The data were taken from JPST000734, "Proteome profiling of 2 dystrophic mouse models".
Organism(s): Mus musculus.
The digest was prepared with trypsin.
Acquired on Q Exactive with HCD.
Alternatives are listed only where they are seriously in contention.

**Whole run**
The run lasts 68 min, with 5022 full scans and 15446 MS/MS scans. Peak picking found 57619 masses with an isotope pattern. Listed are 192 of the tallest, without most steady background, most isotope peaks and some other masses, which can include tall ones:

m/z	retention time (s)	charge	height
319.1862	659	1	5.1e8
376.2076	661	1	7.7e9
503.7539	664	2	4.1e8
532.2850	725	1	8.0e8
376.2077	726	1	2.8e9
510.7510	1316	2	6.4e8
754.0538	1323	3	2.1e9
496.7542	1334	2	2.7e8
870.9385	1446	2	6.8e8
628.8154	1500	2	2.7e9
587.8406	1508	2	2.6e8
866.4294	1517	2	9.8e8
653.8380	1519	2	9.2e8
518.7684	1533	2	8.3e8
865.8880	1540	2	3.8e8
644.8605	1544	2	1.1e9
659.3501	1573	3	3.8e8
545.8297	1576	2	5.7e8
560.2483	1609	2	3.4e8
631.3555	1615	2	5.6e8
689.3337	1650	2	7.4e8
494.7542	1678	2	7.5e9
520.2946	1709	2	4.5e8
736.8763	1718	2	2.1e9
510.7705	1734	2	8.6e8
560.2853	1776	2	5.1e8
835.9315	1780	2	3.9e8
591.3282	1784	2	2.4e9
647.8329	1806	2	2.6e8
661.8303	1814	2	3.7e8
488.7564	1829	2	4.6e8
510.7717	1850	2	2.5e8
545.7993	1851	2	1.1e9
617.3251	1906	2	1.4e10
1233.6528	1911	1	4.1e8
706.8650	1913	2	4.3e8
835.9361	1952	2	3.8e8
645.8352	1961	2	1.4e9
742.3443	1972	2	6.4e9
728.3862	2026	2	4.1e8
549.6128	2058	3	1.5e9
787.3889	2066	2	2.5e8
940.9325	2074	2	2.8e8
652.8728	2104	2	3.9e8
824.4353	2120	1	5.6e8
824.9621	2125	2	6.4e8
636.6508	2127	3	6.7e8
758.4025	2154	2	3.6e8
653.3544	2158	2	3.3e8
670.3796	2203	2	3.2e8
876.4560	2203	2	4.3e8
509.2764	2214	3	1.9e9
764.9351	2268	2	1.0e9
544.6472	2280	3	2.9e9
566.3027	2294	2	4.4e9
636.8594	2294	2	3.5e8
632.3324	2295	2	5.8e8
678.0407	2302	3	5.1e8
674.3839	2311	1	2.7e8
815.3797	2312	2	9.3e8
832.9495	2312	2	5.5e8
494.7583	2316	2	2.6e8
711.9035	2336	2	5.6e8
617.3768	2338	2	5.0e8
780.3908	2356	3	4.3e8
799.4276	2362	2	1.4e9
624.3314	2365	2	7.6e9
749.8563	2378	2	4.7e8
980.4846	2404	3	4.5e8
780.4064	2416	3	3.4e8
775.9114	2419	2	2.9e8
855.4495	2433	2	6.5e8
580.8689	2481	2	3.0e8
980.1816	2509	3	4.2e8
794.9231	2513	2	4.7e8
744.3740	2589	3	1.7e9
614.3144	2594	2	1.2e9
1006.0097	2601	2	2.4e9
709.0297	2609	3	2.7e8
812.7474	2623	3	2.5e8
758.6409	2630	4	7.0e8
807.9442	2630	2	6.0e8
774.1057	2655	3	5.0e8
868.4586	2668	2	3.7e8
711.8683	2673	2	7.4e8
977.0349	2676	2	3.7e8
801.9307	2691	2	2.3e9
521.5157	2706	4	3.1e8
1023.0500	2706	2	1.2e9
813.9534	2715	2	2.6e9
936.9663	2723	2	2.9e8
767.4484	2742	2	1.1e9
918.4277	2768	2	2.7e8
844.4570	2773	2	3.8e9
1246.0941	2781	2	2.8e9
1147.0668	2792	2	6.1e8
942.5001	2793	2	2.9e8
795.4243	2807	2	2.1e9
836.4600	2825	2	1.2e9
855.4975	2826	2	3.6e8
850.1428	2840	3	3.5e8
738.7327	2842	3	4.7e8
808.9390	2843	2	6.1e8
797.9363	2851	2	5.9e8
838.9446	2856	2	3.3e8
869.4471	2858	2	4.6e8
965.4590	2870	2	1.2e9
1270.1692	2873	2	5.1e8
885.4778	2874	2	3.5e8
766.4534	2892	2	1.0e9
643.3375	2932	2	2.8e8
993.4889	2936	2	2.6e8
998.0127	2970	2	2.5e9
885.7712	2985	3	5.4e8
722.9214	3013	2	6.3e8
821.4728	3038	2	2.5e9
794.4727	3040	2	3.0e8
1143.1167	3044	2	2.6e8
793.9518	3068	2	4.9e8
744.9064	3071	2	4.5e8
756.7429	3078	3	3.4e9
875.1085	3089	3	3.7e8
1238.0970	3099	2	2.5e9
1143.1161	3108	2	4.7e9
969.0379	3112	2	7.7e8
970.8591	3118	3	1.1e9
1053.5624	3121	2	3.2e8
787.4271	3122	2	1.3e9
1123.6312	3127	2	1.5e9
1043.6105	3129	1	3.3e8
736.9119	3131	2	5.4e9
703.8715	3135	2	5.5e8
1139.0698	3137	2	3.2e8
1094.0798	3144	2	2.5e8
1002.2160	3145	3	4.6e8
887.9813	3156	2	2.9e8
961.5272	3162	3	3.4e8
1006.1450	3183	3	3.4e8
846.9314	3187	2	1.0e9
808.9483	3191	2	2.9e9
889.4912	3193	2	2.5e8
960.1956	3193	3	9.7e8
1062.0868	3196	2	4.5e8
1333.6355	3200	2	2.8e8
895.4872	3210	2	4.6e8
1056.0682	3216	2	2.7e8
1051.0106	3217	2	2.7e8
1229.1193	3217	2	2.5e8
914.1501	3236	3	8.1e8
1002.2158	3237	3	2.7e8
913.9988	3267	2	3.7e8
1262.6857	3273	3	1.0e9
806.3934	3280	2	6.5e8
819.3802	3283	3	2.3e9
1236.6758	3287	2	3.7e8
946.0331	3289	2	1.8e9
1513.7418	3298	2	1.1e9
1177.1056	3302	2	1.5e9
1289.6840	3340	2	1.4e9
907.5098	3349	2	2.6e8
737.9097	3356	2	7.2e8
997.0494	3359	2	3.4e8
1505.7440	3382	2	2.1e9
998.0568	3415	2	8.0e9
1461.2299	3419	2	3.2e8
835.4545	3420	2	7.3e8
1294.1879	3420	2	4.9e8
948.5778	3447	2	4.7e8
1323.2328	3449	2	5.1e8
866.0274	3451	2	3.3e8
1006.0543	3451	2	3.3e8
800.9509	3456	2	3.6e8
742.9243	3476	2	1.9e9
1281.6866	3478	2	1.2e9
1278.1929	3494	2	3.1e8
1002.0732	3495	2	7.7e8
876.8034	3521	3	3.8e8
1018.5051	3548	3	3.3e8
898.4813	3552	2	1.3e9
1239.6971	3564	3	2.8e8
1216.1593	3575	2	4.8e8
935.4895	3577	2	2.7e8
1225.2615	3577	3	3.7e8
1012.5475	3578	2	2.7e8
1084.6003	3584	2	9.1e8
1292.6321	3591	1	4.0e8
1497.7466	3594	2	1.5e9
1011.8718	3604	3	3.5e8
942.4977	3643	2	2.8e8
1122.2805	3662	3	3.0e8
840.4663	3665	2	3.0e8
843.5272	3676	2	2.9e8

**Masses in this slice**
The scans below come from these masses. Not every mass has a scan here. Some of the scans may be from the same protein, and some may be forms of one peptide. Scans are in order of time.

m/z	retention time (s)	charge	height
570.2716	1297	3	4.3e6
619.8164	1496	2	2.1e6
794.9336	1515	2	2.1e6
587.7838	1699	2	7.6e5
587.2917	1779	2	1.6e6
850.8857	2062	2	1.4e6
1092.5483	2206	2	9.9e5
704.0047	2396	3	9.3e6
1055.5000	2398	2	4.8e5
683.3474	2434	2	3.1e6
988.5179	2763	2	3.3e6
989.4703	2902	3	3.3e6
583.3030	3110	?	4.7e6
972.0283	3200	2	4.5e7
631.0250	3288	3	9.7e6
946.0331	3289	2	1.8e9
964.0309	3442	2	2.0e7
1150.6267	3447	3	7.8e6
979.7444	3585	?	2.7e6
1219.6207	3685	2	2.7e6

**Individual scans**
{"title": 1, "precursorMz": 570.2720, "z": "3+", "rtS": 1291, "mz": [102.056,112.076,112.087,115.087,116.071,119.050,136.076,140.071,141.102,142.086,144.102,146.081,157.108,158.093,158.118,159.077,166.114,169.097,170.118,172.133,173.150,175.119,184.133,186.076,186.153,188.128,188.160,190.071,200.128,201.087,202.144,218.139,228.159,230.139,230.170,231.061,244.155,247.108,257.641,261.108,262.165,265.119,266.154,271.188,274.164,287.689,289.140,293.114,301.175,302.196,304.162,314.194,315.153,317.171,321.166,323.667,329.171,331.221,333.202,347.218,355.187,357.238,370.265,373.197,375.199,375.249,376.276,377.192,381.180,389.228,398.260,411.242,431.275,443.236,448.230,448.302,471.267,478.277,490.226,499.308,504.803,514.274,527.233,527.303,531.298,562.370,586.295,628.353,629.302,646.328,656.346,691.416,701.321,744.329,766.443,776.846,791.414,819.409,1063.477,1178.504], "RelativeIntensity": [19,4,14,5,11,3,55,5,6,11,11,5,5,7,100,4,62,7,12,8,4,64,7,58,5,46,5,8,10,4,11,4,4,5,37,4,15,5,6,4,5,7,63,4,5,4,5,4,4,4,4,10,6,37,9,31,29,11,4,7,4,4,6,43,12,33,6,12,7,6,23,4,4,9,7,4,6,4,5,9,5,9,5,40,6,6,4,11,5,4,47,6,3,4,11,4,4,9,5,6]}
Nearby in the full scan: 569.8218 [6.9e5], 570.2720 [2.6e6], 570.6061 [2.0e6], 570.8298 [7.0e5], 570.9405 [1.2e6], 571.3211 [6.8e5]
Suggested sequence: (tmt)-PAEEYEDDAERR, 0.99
Identified fragments: E immonium 102.06; R-NH3 immonium 112.09; Y immonium 136.08; y1-H2O 157.11; y1-NH3 158.09; y2++ 166.11; y1 175.12; cleaved tag 230.17; y4-NH3++ 257.64; y4++ 266.15; y2-NH3 314.19; y5-NH3++ 315.15; y5++ 323.67; y2 331.22; a2 370.27; y6++ 381.18; b2 398.26; y3-NH3 443.24; a3 499.31; y4-NH3 514.27; y8++ 527.23; b3 527.30; y4 531.30; a4 628.35; y5-NH3 629.30; y5 646.33; b4 656.35; y6-NH3 744.33; a5 791.41; b5 819.41; b7 1063.48; b8 1178.50

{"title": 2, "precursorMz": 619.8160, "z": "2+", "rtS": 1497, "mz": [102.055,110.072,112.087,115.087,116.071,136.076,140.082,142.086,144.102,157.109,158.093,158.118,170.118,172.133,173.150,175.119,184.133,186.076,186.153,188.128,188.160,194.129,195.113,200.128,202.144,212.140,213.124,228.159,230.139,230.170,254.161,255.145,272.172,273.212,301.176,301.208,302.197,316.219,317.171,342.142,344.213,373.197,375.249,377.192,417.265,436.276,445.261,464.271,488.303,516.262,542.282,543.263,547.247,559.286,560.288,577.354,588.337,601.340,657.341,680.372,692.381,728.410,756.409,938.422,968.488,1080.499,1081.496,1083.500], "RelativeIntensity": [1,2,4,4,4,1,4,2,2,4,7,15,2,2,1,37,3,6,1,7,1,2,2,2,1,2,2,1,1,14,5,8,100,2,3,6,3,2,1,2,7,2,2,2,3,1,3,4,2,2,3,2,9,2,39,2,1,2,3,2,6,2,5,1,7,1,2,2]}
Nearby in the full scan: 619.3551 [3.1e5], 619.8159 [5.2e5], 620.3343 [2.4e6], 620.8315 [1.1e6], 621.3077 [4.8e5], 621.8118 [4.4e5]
Suggested sequence: (tmt)-AYIDSTD(-h2o)SR, 0.70; else (tmt)-AYIDSTDS(-h2o)R, 0.15; else other, 0.15
The site of the modification is ambiguous.
Identified fragments (first sequence): R-NH3 immonium 112.09; Y immonium 136.08; y1-H2O 157.11; y1-NH3 158.09; y1 175.12; cleaved tag 230.17; a1 273.21; b1 301.21; y3-NH3 342.14; a2 436.28; b2 464.27; y5 547.25; b3 577.35; b4 692.38; y8 938.42

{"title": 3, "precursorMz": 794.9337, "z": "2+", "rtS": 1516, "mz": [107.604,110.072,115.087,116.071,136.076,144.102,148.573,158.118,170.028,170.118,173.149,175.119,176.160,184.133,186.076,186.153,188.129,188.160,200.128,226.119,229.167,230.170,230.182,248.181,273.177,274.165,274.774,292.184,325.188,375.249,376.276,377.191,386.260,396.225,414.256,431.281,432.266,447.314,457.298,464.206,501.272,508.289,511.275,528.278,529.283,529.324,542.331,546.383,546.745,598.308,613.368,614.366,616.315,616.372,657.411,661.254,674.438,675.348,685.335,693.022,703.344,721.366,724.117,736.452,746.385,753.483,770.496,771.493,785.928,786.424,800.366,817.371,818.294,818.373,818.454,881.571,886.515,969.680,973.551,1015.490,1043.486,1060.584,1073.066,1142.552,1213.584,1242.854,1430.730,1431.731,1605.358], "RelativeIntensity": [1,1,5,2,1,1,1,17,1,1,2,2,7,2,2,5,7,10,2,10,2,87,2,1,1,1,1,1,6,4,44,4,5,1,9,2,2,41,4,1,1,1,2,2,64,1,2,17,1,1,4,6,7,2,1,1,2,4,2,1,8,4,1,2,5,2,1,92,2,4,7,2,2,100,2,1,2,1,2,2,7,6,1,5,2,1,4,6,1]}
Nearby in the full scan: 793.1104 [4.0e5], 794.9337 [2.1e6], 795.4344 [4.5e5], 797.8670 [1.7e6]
Suggested sequence: (tmt)-PSDSSDPQVAK(tmt), 0.99
Identified fragments: int PQ 226.12; cleaved tag 230.17; int PQV 325.19; y1 376.28; a2 386.26; int PQVA 396.23; b2 414.26; y2 447.31; b3-H2O 511.28; b3 529.28; y3 546.38; b4-H2O 598.31; b4 616.32; y4-NH3 657.41; y4 674.44; a5 675.35; b5-H2O 685.34; b5 703.34; y5 771.49; precursor-H2O++ 785.93; precursor-NH3++ 786.42; b6-H2O 800.37; b6 818.37; y6 886.52; y7 973.55; a8 1015.49; b8 1043.49; y8 1060.58; b9 1142.55; b10 1213.58

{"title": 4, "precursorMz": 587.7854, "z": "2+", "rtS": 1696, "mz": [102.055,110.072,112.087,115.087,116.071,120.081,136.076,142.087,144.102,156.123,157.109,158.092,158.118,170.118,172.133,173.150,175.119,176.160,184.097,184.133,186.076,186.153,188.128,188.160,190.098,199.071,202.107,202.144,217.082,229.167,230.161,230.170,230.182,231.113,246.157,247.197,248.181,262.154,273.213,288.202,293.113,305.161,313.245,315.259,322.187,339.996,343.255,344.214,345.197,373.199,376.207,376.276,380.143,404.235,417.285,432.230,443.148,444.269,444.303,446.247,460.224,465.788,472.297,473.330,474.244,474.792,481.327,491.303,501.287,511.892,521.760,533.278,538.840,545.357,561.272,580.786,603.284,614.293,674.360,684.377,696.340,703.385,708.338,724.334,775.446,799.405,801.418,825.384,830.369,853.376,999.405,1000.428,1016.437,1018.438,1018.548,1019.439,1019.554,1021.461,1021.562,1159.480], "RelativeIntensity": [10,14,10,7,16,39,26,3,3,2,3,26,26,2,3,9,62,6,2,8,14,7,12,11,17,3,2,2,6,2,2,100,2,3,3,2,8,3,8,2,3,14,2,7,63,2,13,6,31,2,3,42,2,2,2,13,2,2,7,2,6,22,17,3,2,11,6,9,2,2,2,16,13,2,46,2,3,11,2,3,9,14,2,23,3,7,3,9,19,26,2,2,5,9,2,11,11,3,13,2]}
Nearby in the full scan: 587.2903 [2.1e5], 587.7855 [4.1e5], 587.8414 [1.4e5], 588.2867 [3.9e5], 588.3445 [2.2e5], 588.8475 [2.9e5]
Suggested sequence: (tmt)-DSEYQ(deam)FR, 0.99
Identified fragments: E immonium 102.06; R-NH3 immonium 112.09; F immonium 120.08; Y immonium 136.08; y1-H2O 157.11; y1-NH3 158.09; y1 175.12; cleaved tag 230.17; y2-NH3 305.16; y2 322.19; b1 345.20; int SEY 380.14; a2 404.24; b2 432.23; a3 533.28; b3 561.27; y4 614.29; a4 696.34; b4 724.33; a5 825.38; y6 830.37; b5 853.38

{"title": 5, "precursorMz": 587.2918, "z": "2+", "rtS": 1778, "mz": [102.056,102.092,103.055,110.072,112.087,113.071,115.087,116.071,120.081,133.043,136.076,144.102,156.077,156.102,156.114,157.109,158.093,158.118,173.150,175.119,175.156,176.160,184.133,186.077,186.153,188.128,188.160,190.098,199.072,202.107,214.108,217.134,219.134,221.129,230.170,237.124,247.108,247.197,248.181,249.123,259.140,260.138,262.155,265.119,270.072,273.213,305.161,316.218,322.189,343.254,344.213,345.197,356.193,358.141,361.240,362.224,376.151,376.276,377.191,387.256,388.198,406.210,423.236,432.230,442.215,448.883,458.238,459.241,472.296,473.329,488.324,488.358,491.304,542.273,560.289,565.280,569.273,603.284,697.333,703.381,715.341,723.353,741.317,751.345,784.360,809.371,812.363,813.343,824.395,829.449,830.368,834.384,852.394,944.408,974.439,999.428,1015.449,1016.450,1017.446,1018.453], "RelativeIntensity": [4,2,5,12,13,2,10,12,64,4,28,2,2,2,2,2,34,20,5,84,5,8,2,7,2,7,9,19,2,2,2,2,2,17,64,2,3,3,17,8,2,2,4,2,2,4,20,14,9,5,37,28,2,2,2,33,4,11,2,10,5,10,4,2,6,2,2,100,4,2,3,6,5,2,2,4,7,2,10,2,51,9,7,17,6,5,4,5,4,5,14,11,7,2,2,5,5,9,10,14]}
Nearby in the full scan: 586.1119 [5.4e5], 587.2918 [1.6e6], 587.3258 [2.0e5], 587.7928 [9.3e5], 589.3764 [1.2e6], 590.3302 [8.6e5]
Suggested sequence: (tmt)-NN(deam)EYTFR, 0.98
Identified fragments: E immonium 102.06; R-NH3 immonium 112.09; F immonium 120.08; Y immonium 136.08; y1-H2O 157.11; y1-NH3 158.09; y1 175.12; int TF-CO 221.13; cleaved tag 230.17; int YT-CO 237.12; int YT-H2O 247.11; int TF 249.12; int YT 265.12; y2-NH3 305.16; a1 316.22; y2 322.19; b1 344.21; y3-NH3 406.21; y3 423.24; b2-NH3 442.22; b2 459.24; a3 560.29; y4-NH3 569.27; y5-H2O 697.33; y5 715.34; a4 723.35; b4 751.35; y6-H2O 812.36; y6-NH3 813.34; a5 824.40; y6 830.37; b5-H2O 834.38; b5 852.39

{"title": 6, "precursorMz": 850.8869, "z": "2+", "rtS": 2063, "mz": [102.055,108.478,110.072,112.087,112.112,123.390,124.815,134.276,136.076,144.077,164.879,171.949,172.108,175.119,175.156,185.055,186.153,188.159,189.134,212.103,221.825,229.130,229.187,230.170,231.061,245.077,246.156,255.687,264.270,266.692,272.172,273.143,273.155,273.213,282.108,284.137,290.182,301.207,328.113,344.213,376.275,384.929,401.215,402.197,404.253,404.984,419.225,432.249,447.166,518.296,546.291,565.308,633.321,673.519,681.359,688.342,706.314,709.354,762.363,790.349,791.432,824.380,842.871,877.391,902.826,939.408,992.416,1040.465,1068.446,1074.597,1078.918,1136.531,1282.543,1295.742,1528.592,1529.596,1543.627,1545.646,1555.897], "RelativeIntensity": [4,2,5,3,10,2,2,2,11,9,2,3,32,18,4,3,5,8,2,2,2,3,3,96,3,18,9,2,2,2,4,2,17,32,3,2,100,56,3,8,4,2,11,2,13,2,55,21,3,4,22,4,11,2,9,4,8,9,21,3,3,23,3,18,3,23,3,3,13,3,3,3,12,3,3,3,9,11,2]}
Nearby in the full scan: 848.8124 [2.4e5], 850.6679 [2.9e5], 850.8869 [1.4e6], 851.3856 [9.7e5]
Suggested sequence: (tmt)-AMNYDDEVDETR(me), 0.50; else (tmt)-AMNYDDEVDE(me)TR, 0.35
The site of the modification is ambiguous.
Identified fragments (first sequence): E immonium 102.06; Y immonium 136.08; y1-NH3 172.11; y1 189.13; cleaved tag 230.17; int DD 231.06; int DE 245.08; y2-H2O 272.17; y2-NH3 273.16; a1 273.21; y2 290.18; b1 301.21; y3-H2O 401.22; y3-NH3 402.20; a2 404.25; y3 419.23; b2 432.25; a3 518.30; b3 546.29; y5 633.32; a4 681.36; b4 709.35; y6 762.36; b5 824.38; y7 877.39; b6 939.41; y8 992.42; b7 1068.45; b9 1282.54

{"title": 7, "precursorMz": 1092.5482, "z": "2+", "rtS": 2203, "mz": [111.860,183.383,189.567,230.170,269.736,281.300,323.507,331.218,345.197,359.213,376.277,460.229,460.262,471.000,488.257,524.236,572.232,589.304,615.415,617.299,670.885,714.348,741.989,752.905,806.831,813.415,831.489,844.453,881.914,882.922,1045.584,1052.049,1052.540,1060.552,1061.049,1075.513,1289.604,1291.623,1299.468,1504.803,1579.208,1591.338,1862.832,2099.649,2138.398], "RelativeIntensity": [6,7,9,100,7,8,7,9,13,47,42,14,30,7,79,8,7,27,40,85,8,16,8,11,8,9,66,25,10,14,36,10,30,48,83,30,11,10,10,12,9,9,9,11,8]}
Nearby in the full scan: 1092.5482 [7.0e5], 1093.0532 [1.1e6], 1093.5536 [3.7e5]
Suggested sequence: (tmt)-EEEPVFDVDSEM(ox)RK(tmt), 0.99
Identified fragments: cleaved tag 230.17; a1 331.22; b1 359.21; y1 376.28; a2 460.26; b2 488.26; a3 589.30; y3-CH4SO 615.42; b3 617.30; b4 714.35; b5 813.42; y5-CH4SO 831.49; y7-CH4SO 1045.58; precursor-CH4SO++ 1060.55; precursor-CH4SO++ 13C 1061.05; b7 1075.51; b9 1289.60

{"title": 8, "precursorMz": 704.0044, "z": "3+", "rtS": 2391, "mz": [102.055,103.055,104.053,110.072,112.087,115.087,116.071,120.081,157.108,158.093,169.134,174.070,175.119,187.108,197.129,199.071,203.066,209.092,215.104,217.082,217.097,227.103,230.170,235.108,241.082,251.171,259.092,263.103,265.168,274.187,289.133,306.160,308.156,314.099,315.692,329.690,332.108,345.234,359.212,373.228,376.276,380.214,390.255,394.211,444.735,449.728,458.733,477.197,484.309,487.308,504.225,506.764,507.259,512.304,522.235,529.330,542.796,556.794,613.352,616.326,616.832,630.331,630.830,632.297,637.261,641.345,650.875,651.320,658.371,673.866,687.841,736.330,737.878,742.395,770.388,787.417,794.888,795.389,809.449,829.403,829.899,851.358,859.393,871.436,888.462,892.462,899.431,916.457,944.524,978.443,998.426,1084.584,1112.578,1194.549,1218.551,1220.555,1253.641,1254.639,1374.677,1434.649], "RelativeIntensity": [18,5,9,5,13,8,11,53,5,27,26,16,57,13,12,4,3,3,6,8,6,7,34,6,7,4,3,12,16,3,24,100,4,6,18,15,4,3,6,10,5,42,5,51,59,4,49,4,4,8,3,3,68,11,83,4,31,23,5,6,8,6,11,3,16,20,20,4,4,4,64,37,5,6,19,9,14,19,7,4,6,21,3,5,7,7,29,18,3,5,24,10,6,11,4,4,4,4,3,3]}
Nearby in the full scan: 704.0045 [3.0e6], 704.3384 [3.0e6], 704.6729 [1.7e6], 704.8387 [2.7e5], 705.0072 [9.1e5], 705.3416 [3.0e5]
Suggested sequence: (tmt)-E(me)REEEPVFDVDSEMR, 0.85; else other, 0.15
Identified fragments: E immonium 102.06; M immonium 104.05; R-NH3 immonium 112.09; F immonium 120.08; y1-H2O 157.11; y1-NH3 158.09; int PV-CO 169.13; y1 175.12; int DV-CO 187.11; int PV 197.13; int SE-H2O 199.07; int DS 203.07; int EP-H2O 209.09; int DV 215.10; int SE 217.08; int EP 227.10; cleaved tag 230.17; int FD-CO 235.11; int EE-H2O 241.08; int EE 259.09; int FD 263.10; b2++ 265.17; y2-NH3 289.13; y2 306.16; int DSE-H2O 314.10; b3++ 329.69; int DSE 332.11; a1 345.23; b1 373.23; b4++ 394.21; b5-H2O++ 449.73; b5++ 458.73; int FDVD 477.20; y4-H2O 504.23; b6++ 507.26; b2-NH3 512.30; y4 522.24; b2 529.33; b7++ 556.79; b8++ 630.33; y5 637.26; b3-NH3 641.35; b3 658.37; b9++ 687.84; y6 736.33; b4-NH3 770.39; b4 787.42; b11++ 794.89; b11++ 13C 795.39; b12-H2O++ 829.40; b12-NH3++ 829.90; y7 851.36; a5 888.46; b5-NH3 899.43; b5 916.46; y8 998.43; a7 1084.58; b7 1112.58; y10 1194.55; b9 1374.68

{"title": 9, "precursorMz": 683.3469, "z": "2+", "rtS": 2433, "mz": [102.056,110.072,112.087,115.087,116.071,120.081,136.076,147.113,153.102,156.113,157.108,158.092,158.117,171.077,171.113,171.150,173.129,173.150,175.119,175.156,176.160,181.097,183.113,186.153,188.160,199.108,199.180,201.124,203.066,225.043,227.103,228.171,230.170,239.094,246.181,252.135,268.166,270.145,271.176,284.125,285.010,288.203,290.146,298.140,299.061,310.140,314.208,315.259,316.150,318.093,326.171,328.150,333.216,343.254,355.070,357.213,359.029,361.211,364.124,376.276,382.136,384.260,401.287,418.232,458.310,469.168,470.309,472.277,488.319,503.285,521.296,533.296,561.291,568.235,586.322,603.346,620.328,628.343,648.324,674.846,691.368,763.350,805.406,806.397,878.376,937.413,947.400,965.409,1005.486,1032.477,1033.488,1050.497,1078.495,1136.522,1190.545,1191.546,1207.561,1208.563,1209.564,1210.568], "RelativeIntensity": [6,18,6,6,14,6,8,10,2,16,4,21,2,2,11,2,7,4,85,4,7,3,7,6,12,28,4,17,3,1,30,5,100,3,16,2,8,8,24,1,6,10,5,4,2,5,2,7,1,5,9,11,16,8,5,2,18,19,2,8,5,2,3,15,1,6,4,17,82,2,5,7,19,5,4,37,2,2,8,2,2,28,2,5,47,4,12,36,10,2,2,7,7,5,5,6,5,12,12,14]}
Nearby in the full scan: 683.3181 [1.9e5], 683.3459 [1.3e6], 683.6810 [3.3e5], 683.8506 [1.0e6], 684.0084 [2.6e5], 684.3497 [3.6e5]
Suggested sequence: (tmt)-MGE(me)SDDSILR, 0.90
Identified fragments: R-NH3 immonium 112.09; y1-H2O 157.11; y1-NH3 158.09; int SI-CO 173.13; y1 175.12; int SI-H2O 183.11; int SI 201.12; int SD 203.07; cleaved tag 230.17; y2-NH3 271.18; y2 288.20; int DSI-H2O 298.14; int SIL 314.21; int DSI 316.15; int SDD 318.09; a1 333.22; b1 361.21; y3-NH3 384.26; y3 401.29; b2 418.23; y4-H2O 470.31; y4 488.32; a3 533.30; b3 561.29; y5-NH3 586.32; y5 603.35; a4 620.33; b4 648.32; b5 763.35; y7 805.41; b6 878.38; a7 937.41; b7-H2O 947.40; b7 965.41; y9 1005.49; a8 1050.50; b8 1078.50

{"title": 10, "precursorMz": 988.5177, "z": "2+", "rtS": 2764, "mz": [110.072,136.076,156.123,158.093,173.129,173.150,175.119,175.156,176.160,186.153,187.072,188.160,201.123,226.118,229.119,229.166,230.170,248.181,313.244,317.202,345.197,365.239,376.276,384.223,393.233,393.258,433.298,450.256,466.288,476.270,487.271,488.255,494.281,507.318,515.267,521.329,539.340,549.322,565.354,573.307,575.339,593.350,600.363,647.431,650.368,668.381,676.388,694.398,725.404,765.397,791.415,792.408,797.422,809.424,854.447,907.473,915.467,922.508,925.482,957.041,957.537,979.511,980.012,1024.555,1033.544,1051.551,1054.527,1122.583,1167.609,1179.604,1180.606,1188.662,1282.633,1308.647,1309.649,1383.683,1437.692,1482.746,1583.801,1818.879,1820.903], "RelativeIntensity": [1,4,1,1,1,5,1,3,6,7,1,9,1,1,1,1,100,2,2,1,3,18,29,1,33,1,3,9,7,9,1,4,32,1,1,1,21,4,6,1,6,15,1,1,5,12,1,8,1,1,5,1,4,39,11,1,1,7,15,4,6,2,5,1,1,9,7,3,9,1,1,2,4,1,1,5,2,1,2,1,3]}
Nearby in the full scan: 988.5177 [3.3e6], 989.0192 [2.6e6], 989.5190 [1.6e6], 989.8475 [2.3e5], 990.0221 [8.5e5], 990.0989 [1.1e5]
Suggested sequence: (tmt)-YTVTDLQ(deam)AGEEYK(tmt), 0.99
Identified fragments: Y immonium 136.08; int TV-CO 173.13; int GE 187.07; int TV 201.12; int DL 229.12; cleaved tag 230.17; a1 365.24; y1 376.28; b1 393.23; a2 466.29; b2-H2O 476.27; b2 494.28; y2-H2O 521.33; y2 539.34; a3 565.35; b3-H2O 575.34; b3 593.35; y3-H2O 650.37; y3 668.38; b4-H2O 676.39; b4 694.40; b5-H2O 791.42; y12++ 792.41; y4 797.42; b5 809.42; y5 854.45; y6-H2O 907.47; b6 922.51; y6 925.48; precursor-H2O++ 979.51; precursor-H2O++ 13C 980.01; b7-H2O 1033.54; b7 1051.55; y7 1054.53; b8 1122.58; y8 1167.61; b9 1179.60; b9 13C 1180.61; y9 1282.63; b10 1308.65; b10 13C 1309.65; y10 1383.68; b11 1437.69; y11 1482.75; y12 1583.80

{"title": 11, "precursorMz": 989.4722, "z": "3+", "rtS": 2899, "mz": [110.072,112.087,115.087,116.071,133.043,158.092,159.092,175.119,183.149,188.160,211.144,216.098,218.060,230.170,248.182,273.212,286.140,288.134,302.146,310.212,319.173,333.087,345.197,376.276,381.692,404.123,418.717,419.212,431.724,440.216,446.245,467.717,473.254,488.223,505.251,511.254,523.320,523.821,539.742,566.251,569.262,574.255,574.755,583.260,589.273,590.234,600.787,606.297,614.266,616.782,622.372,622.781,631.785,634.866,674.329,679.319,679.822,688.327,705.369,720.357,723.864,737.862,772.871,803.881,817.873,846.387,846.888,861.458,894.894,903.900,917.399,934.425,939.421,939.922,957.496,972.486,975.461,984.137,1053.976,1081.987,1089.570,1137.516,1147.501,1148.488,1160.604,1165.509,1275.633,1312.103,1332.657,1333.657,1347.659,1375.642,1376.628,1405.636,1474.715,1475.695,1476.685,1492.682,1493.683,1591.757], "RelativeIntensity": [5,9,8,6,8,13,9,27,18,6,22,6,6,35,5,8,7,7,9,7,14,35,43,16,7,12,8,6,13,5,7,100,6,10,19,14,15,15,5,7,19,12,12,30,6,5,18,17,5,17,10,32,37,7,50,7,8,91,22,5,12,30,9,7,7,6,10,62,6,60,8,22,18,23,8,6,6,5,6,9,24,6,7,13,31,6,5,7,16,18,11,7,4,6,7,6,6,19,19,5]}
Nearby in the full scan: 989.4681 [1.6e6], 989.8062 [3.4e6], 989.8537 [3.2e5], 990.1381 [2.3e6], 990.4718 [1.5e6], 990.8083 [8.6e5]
Suggested sequence: (tmt)-DTC(cam)RGDSGSPLVC(cam)GDAVEGVVTWGSR, 0.99
Identified fragments: R-NH3 immonium 112.09; C(cam) immonium 133.04; y1-NH3 158.09; W immonium 159.09; y1 175.12; int PL-CO 183.15; int PL 211.14; int C(cam)G 218.06; cleaved tag 230.17; int DAV 286.14; int TW 288.13; y3-NH3 302.15; int PLV 310.21; y3 319.17; int C(cam)GD 333.09; b1 345.20; b4++ 381.69; int C(cam)GDA 404.12; b2 446.25; b6++ 467.72; y4-NH3 488.22; y4 505.25; b8++ 539.74; b9-H2O++ 574.26; b9-H2O++ 13C 574.76; b9++ 583.26; y5-NH3 589.27; y5 606.30; b10-H2O++ 622.78; b10++ 631.79; b11-H2O++ 679.32; b11-H2O++ 13C 679.82; b11++ 688.33; y6 705.37; b12++ 737.86; b13++ 817.87; b14++ 846.39; b14++ 13C 846.89; y8 861.46; b15-H2O++ 894.89; b15++ 903.90; b6-NH3 917.40; b6 934.43; b16++ 939.42; b16++ 13C 939.92; y9-H2O 972.49; b19++ 1081.99; y10 1089.57; a9 1137.52; b9-H2O 1147.50; b9-NH3 1148.49; y11 1160.60; b9 1165.51; y12 1275.63; y13 1332.66; y13 13C 1333.66; a11 1347.66; b11 1375.64; b12 1474.72; y14 1492.68; y14 13C 1493.68; y15 1591.76

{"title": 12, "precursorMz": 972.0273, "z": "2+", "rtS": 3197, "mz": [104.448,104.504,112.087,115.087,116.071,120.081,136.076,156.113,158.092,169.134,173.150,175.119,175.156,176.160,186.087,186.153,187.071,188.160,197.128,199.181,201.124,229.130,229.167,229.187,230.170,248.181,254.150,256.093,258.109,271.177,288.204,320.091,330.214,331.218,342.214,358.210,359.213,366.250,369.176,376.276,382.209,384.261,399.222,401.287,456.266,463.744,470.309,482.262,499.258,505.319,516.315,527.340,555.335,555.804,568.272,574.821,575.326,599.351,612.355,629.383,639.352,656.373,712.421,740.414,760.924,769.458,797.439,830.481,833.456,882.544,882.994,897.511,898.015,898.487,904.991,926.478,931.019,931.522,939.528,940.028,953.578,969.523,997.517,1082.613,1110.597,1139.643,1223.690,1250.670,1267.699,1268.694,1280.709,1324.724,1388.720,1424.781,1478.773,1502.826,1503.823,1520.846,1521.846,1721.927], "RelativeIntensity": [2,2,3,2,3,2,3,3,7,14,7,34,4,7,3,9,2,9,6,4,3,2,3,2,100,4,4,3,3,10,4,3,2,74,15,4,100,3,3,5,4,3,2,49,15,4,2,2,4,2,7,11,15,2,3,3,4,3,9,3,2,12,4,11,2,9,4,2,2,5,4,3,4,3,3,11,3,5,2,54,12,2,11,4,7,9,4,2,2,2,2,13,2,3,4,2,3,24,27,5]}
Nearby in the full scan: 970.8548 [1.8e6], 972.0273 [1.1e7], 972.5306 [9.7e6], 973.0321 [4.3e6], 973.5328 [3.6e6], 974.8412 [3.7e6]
Suggested sequence: (tmt)-EPVGQGEALLGM(ox)DLLR, 0.99
Identified fragments: R-NH3 immonium 112.09; y1-NH3 158.09; int PV-CO 169.13; y1 175.12; int GQ 186.09; int GE 187.07; int PV 197.13; cleaved tag 230.17; int PVG 254.15; int GEA 258.11; y2-NH3 271.18; y2 288.20; int GM(ox)D 320.09; a1 331.22; b1 359.21; int PVGQ 382.21; y3-NH3 384.26; y3 401.29; b2 456.27; y4 516.32; a3 527.34; b3 555.34; int PVGQGE 568.27; y5-CH4SO 599.35; b4 612.36; y6-CH4SO 656.37; a5 712.42; b5 740.41; y7-CH4SO 769.46; b6 797.44; y7 833.46; y8-CH4SO 882.54; a7 898.49; b7 926.48; precursor-CH4SO++ 940.03; y9-CH4SO 953.58; a8 969.52; b8 997.52; a9 1082.61; b9 1110.60; y11-CH4SO 1139.64; b10 1223.69; y12-CH4SO 1267.70; y12-CH4SO 13C 1268.69; b11 1280.71; y13-CH4SO 1324.72; y13 1388.72; b13-CH4SO 1478.77; y15-CH4SO 1520.85; y15-CH4SO 13C 1521.85

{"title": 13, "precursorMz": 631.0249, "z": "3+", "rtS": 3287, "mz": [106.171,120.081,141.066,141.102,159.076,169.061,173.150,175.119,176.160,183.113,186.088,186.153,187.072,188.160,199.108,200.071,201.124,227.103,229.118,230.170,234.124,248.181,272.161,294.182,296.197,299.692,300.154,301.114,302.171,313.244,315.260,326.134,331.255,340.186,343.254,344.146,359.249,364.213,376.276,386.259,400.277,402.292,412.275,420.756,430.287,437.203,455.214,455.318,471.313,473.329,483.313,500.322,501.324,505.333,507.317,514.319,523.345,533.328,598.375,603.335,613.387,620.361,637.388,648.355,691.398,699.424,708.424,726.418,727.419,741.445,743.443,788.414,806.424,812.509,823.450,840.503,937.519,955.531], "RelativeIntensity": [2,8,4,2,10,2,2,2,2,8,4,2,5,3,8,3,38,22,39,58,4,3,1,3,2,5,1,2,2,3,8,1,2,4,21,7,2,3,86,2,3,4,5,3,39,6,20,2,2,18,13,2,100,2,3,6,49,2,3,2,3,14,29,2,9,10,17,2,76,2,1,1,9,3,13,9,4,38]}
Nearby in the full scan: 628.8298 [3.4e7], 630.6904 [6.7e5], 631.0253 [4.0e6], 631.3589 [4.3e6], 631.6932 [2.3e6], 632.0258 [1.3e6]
Suggested sequence: (tmt)-LSAPELDIDANFK(tmt), 0.99
Identified fragments: F immonium 120.08; int SA-H2O 141.07; int SA 159.08; int AN 186.09; int DA 187.07; int PE-CO 199.11; int LD-CO 201.12; int PE 227.10; int LD 229.12; cleaved tag 230.17; int IDA 300.15; int DAN 301.11; a1 315.26; int PEL 340.19; b1 343.25; int DID 344.15; y1-NH3 359.25; y1 376.28; a2 402.29; b2-H2O 412.28; b2 430.29; int PELD 455.21; a3 473.33; b3-H2O 483.31; b3 501.32; y2-H2O 505.33; y2 523.35; b4 598.38; y3-NH3 620.36; y3 637.39; y4-NH3 691.40; a5 699.42; y4 708.42; b5 727.42; y5-NH3 806.42; a6 812.51; y5 823.45; b6 840.50; b7-H2O 937.52; b7 955.53

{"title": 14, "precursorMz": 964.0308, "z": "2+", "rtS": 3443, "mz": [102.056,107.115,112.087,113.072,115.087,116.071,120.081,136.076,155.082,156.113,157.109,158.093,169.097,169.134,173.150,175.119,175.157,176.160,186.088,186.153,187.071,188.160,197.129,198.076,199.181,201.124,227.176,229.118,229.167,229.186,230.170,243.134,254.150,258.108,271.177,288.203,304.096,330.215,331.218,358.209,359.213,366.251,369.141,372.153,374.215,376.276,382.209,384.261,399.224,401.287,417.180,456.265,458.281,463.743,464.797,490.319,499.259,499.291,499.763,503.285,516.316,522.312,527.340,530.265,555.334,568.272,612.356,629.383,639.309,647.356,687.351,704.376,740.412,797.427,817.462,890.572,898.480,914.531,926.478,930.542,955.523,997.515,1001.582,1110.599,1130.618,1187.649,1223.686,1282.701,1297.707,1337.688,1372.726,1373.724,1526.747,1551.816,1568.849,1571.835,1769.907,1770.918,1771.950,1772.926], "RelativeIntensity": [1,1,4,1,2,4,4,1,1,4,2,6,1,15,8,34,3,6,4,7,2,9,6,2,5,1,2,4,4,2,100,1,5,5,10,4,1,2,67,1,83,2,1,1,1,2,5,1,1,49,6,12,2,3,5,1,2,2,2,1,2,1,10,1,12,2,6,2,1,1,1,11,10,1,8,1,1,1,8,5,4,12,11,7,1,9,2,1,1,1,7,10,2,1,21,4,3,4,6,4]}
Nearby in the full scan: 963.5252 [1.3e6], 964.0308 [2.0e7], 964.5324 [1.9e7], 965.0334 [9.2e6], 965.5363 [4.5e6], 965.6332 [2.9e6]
Against scan 12, this peptide measures about 15.99 Da lighter. Recurring here: scan 12's b7, b8, b9, b10, y1, y2, y3 and y4. Shifted by that mass: scan 12's y7 to 817.46, y13 to 1372.73.
Suggested sequence: (tmt)-EPVGQGEALLGMDLLR, 0.99
Identified fragments: E immonium 102.06; R-NH3 immonium 112.09; y1-H2O 157.11; y1-NH3 158.09; int PV-CO 169.13; y1 175.12; int GQ 186.09; int GE 187.07; int PV 197.13; int LL-CO 199.18; int DL-CO 201.12; int LL 227.18; int DL 229.12; cleaved tag 230.17; int PVG 254.15; int GEA 258.11; y2-NH3 271.18; y2 288.20; int GMD 304.10; a1 331.22; b1 359.21; int GQGE 372.15; int PVGQ 382.21; y3-NH3 384.26; y3 401.29; int LGMD 417.18; b2 456.27; y4-NH3 499.29; y4 516.32; a3 527.34; b3 555.33; int PVGQGE 568.27; b4 612.36; y5 647.36; y6-NH3 687.35; y6 704.38; b5 740.41; y7 817.46; a7 898.48; b7 926.48; y8 930.54; precursor-NH3++ 955.52; b8 997.52; y9 1001.58; b9 1110.60; y10 1130.62; y11 1187.65; b10 1223.69; y13 1372.73; y13 13C 1373.72; y15-NH3 1551.82; y15 1568.85

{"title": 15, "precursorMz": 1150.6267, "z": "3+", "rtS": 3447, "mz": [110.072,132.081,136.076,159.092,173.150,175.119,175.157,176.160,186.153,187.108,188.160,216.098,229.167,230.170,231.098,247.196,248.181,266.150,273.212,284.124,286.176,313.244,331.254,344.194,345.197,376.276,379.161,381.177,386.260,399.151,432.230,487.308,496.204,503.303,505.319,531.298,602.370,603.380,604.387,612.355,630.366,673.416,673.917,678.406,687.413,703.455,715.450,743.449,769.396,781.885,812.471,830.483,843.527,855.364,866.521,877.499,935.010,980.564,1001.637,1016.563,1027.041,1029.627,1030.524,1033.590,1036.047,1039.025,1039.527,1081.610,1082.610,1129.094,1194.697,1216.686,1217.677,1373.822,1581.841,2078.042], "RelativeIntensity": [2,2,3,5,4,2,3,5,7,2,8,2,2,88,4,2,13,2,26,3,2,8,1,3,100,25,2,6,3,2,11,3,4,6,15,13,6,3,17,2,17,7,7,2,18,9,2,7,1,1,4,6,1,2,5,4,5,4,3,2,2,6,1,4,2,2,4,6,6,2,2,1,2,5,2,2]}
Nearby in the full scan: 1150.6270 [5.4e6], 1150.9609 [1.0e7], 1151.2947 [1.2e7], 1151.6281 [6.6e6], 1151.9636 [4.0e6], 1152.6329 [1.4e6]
Suggested sequence: (tmt)-N(deam)SVVISWK(tmt)PPADDGGSWITNYVVEK(tmt), 0.99
Identified fragments: Y immonium 136.08; W immonium 159.09; int SV 187.11; int TN 216.10; cleaved tag 230.17; int PPA 266.15; int PAD 284.12; int SVV 286.18; b1 345.20; y1 376.28; int TNY 379.16; int PPAD 381.18; int PADD 399.15; b2 432.23; y2-H2O 487.31; int PPADD 496.20; a3 503.30; y2 505.32; b3 531.30; a4 602.37; y3 604.39; b4-H2O 612.36; b4 630.37; b8-H2O++ 678.41; b8++ 687.41; y4 703.46; a5 715.45; b5 743.45; b6-H2O 812.47; b6 830.48; y5 866.52; b12++ 877.50; b13++ 935.01; y6 980.56; b7 1016.56; b16-NH3++ 1027.04; y17++ 1039.03; y17++ 13C 1039.53; y7 1081.61; y7 13C 1082.61; y8 1194.70; b8 1373.82; y12 1581.84

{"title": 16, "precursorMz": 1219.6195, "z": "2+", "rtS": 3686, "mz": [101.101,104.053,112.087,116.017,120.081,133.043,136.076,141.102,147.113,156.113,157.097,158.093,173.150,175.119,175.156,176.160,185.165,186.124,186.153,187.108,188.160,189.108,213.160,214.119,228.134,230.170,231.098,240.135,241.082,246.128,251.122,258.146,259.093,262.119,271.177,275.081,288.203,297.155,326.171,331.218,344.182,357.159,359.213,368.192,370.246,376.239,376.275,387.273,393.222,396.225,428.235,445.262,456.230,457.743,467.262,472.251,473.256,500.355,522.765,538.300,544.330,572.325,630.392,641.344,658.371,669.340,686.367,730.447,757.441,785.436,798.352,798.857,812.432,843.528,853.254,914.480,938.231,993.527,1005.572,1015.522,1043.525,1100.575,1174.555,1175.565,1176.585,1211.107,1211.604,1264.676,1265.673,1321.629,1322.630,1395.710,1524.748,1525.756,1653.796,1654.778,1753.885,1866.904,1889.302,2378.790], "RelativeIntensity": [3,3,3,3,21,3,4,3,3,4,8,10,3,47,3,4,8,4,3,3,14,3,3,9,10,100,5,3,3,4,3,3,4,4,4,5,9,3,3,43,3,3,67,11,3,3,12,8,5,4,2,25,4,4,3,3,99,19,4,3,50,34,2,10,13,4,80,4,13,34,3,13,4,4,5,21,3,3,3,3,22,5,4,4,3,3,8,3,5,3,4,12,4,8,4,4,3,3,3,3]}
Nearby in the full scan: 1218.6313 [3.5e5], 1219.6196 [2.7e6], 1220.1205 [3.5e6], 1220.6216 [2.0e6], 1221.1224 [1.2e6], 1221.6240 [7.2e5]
Suggested sequence: (tmt)-ENVNVEEMFNC(cam)ITELVLR, 0.99
Identified fragments: M immonium 104.05; R-NH3 immonium 112.09; F immonium 120.08; C(cam) immonium 133.04; y1-NH3 158.09; y1 175.12; int LV-CO 185.17; int NV-CO 186.12; int LV 213.16; int NV 214.12; cleaved tag 230.17; int TE 231.10; int EE-H2O 241.08; int EE 259.09; int FN 262.12; y2-NH3 271.18; int NC(cam) 275.08; y2 288.20; int ITE-H2O 326.17; a1 331.22; int ITE 344.18; b1 359.21; y3-NH3 370.25; y3 387.27; a2 445.26; b2-NH3 456.23; b2 473.26; y4 500.36; a3 544.33; b3 572.33; a4 658.37; b4-NH3 669.34; b4 686.37; y6 730.45; a5 757.44; b5 785.44; y7 843.53; b6 914.48; a7 1015.52; b7 1043.53; y9-NH3 1100.58; b8 1174.56; b8 13C 1175.57; precursor-NH3++ 1211.11; y10 1264.68; b9 1321.63; b9 13C 1322.63; y11 1395.71; y12 1524.75; y13 1653.80; y15 1866.90

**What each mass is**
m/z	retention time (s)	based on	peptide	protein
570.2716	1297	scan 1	(tmt)-PAEEYEDDAERR	Ttn
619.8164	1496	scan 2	(tmt)-AYIDSTD(-h2o)SR (site uncertain)	Ttn
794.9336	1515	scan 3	(tmt)-PSDSSDPQVAK(tmt)	Ttn
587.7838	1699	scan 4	(tmt)-DSEYQ(deam)FR	Ttn
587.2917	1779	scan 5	(tmt)-NN(deam)EYTFR	Ttn
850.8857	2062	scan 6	(tmt)-AMNYDDEVDETR(me) (site uncertain)	Ttn
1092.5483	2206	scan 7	(tmt)-EEEPVFDVDSEM(ox)RK(tmt)	Ttn
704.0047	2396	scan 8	(tmt)-E(me)REEEPVFDVDSEMR	Ttn
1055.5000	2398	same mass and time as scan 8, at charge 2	(tmt)-E(me)REEEPVFDVDSEMR	Ttn
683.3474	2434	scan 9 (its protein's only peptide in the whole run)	(tmt)-MGE(me)SDDSILR	Rps21 (rests on one peptide)
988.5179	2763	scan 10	(tmt)-YTVTDLQ(deam)AGEEYK(tmt)	Ttn
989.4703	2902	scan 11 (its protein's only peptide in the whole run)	(tmt)-DTC(cam)RGDSGSPLVC(cam)GDAVEGVVTWGSR	Cfd (rests on one peptide)
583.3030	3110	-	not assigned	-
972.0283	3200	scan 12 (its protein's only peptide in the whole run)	(tmt)-EPVGQGEALLGM(ox)DLLR	Scrn2 (rests on one peptide)
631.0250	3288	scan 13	(tmt)-LSAPELDIDANFK(tmt)	Ttn
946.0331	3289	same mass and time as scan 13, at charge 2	(tmt)-LSAPELDIDANFK(tmt)	Ttn
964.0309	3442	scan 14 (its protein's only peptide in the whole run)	(tmt)-EPVGQGEALLGMDLLR	Scrn2 (rests on one peptide)
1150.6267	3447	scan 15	(tmt)-N(deam)SVVISWK(tmt)PPADDGGSWITNYVVEK(tmt)	Ttn
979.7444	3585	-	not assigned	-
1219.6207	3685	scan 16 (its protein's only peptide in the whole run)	(tmt)-ENVNVEEMFNC(cam)ITELVLR	Rab35 (rests on one peptide)

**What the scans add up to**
- Scans 1, 2, 3, 4, 5, 6, 7, 8, 10, 13 and 15: 11 peptides of Titin (Ttn, A2ASS6). These scans cover residues 27957-27983, 28020-28028, 29513-29519, 30102-30114, 30141-30153, 30996-31002, 32527-32551, 33010-33021 and 34085-34096 of its 35213 residues.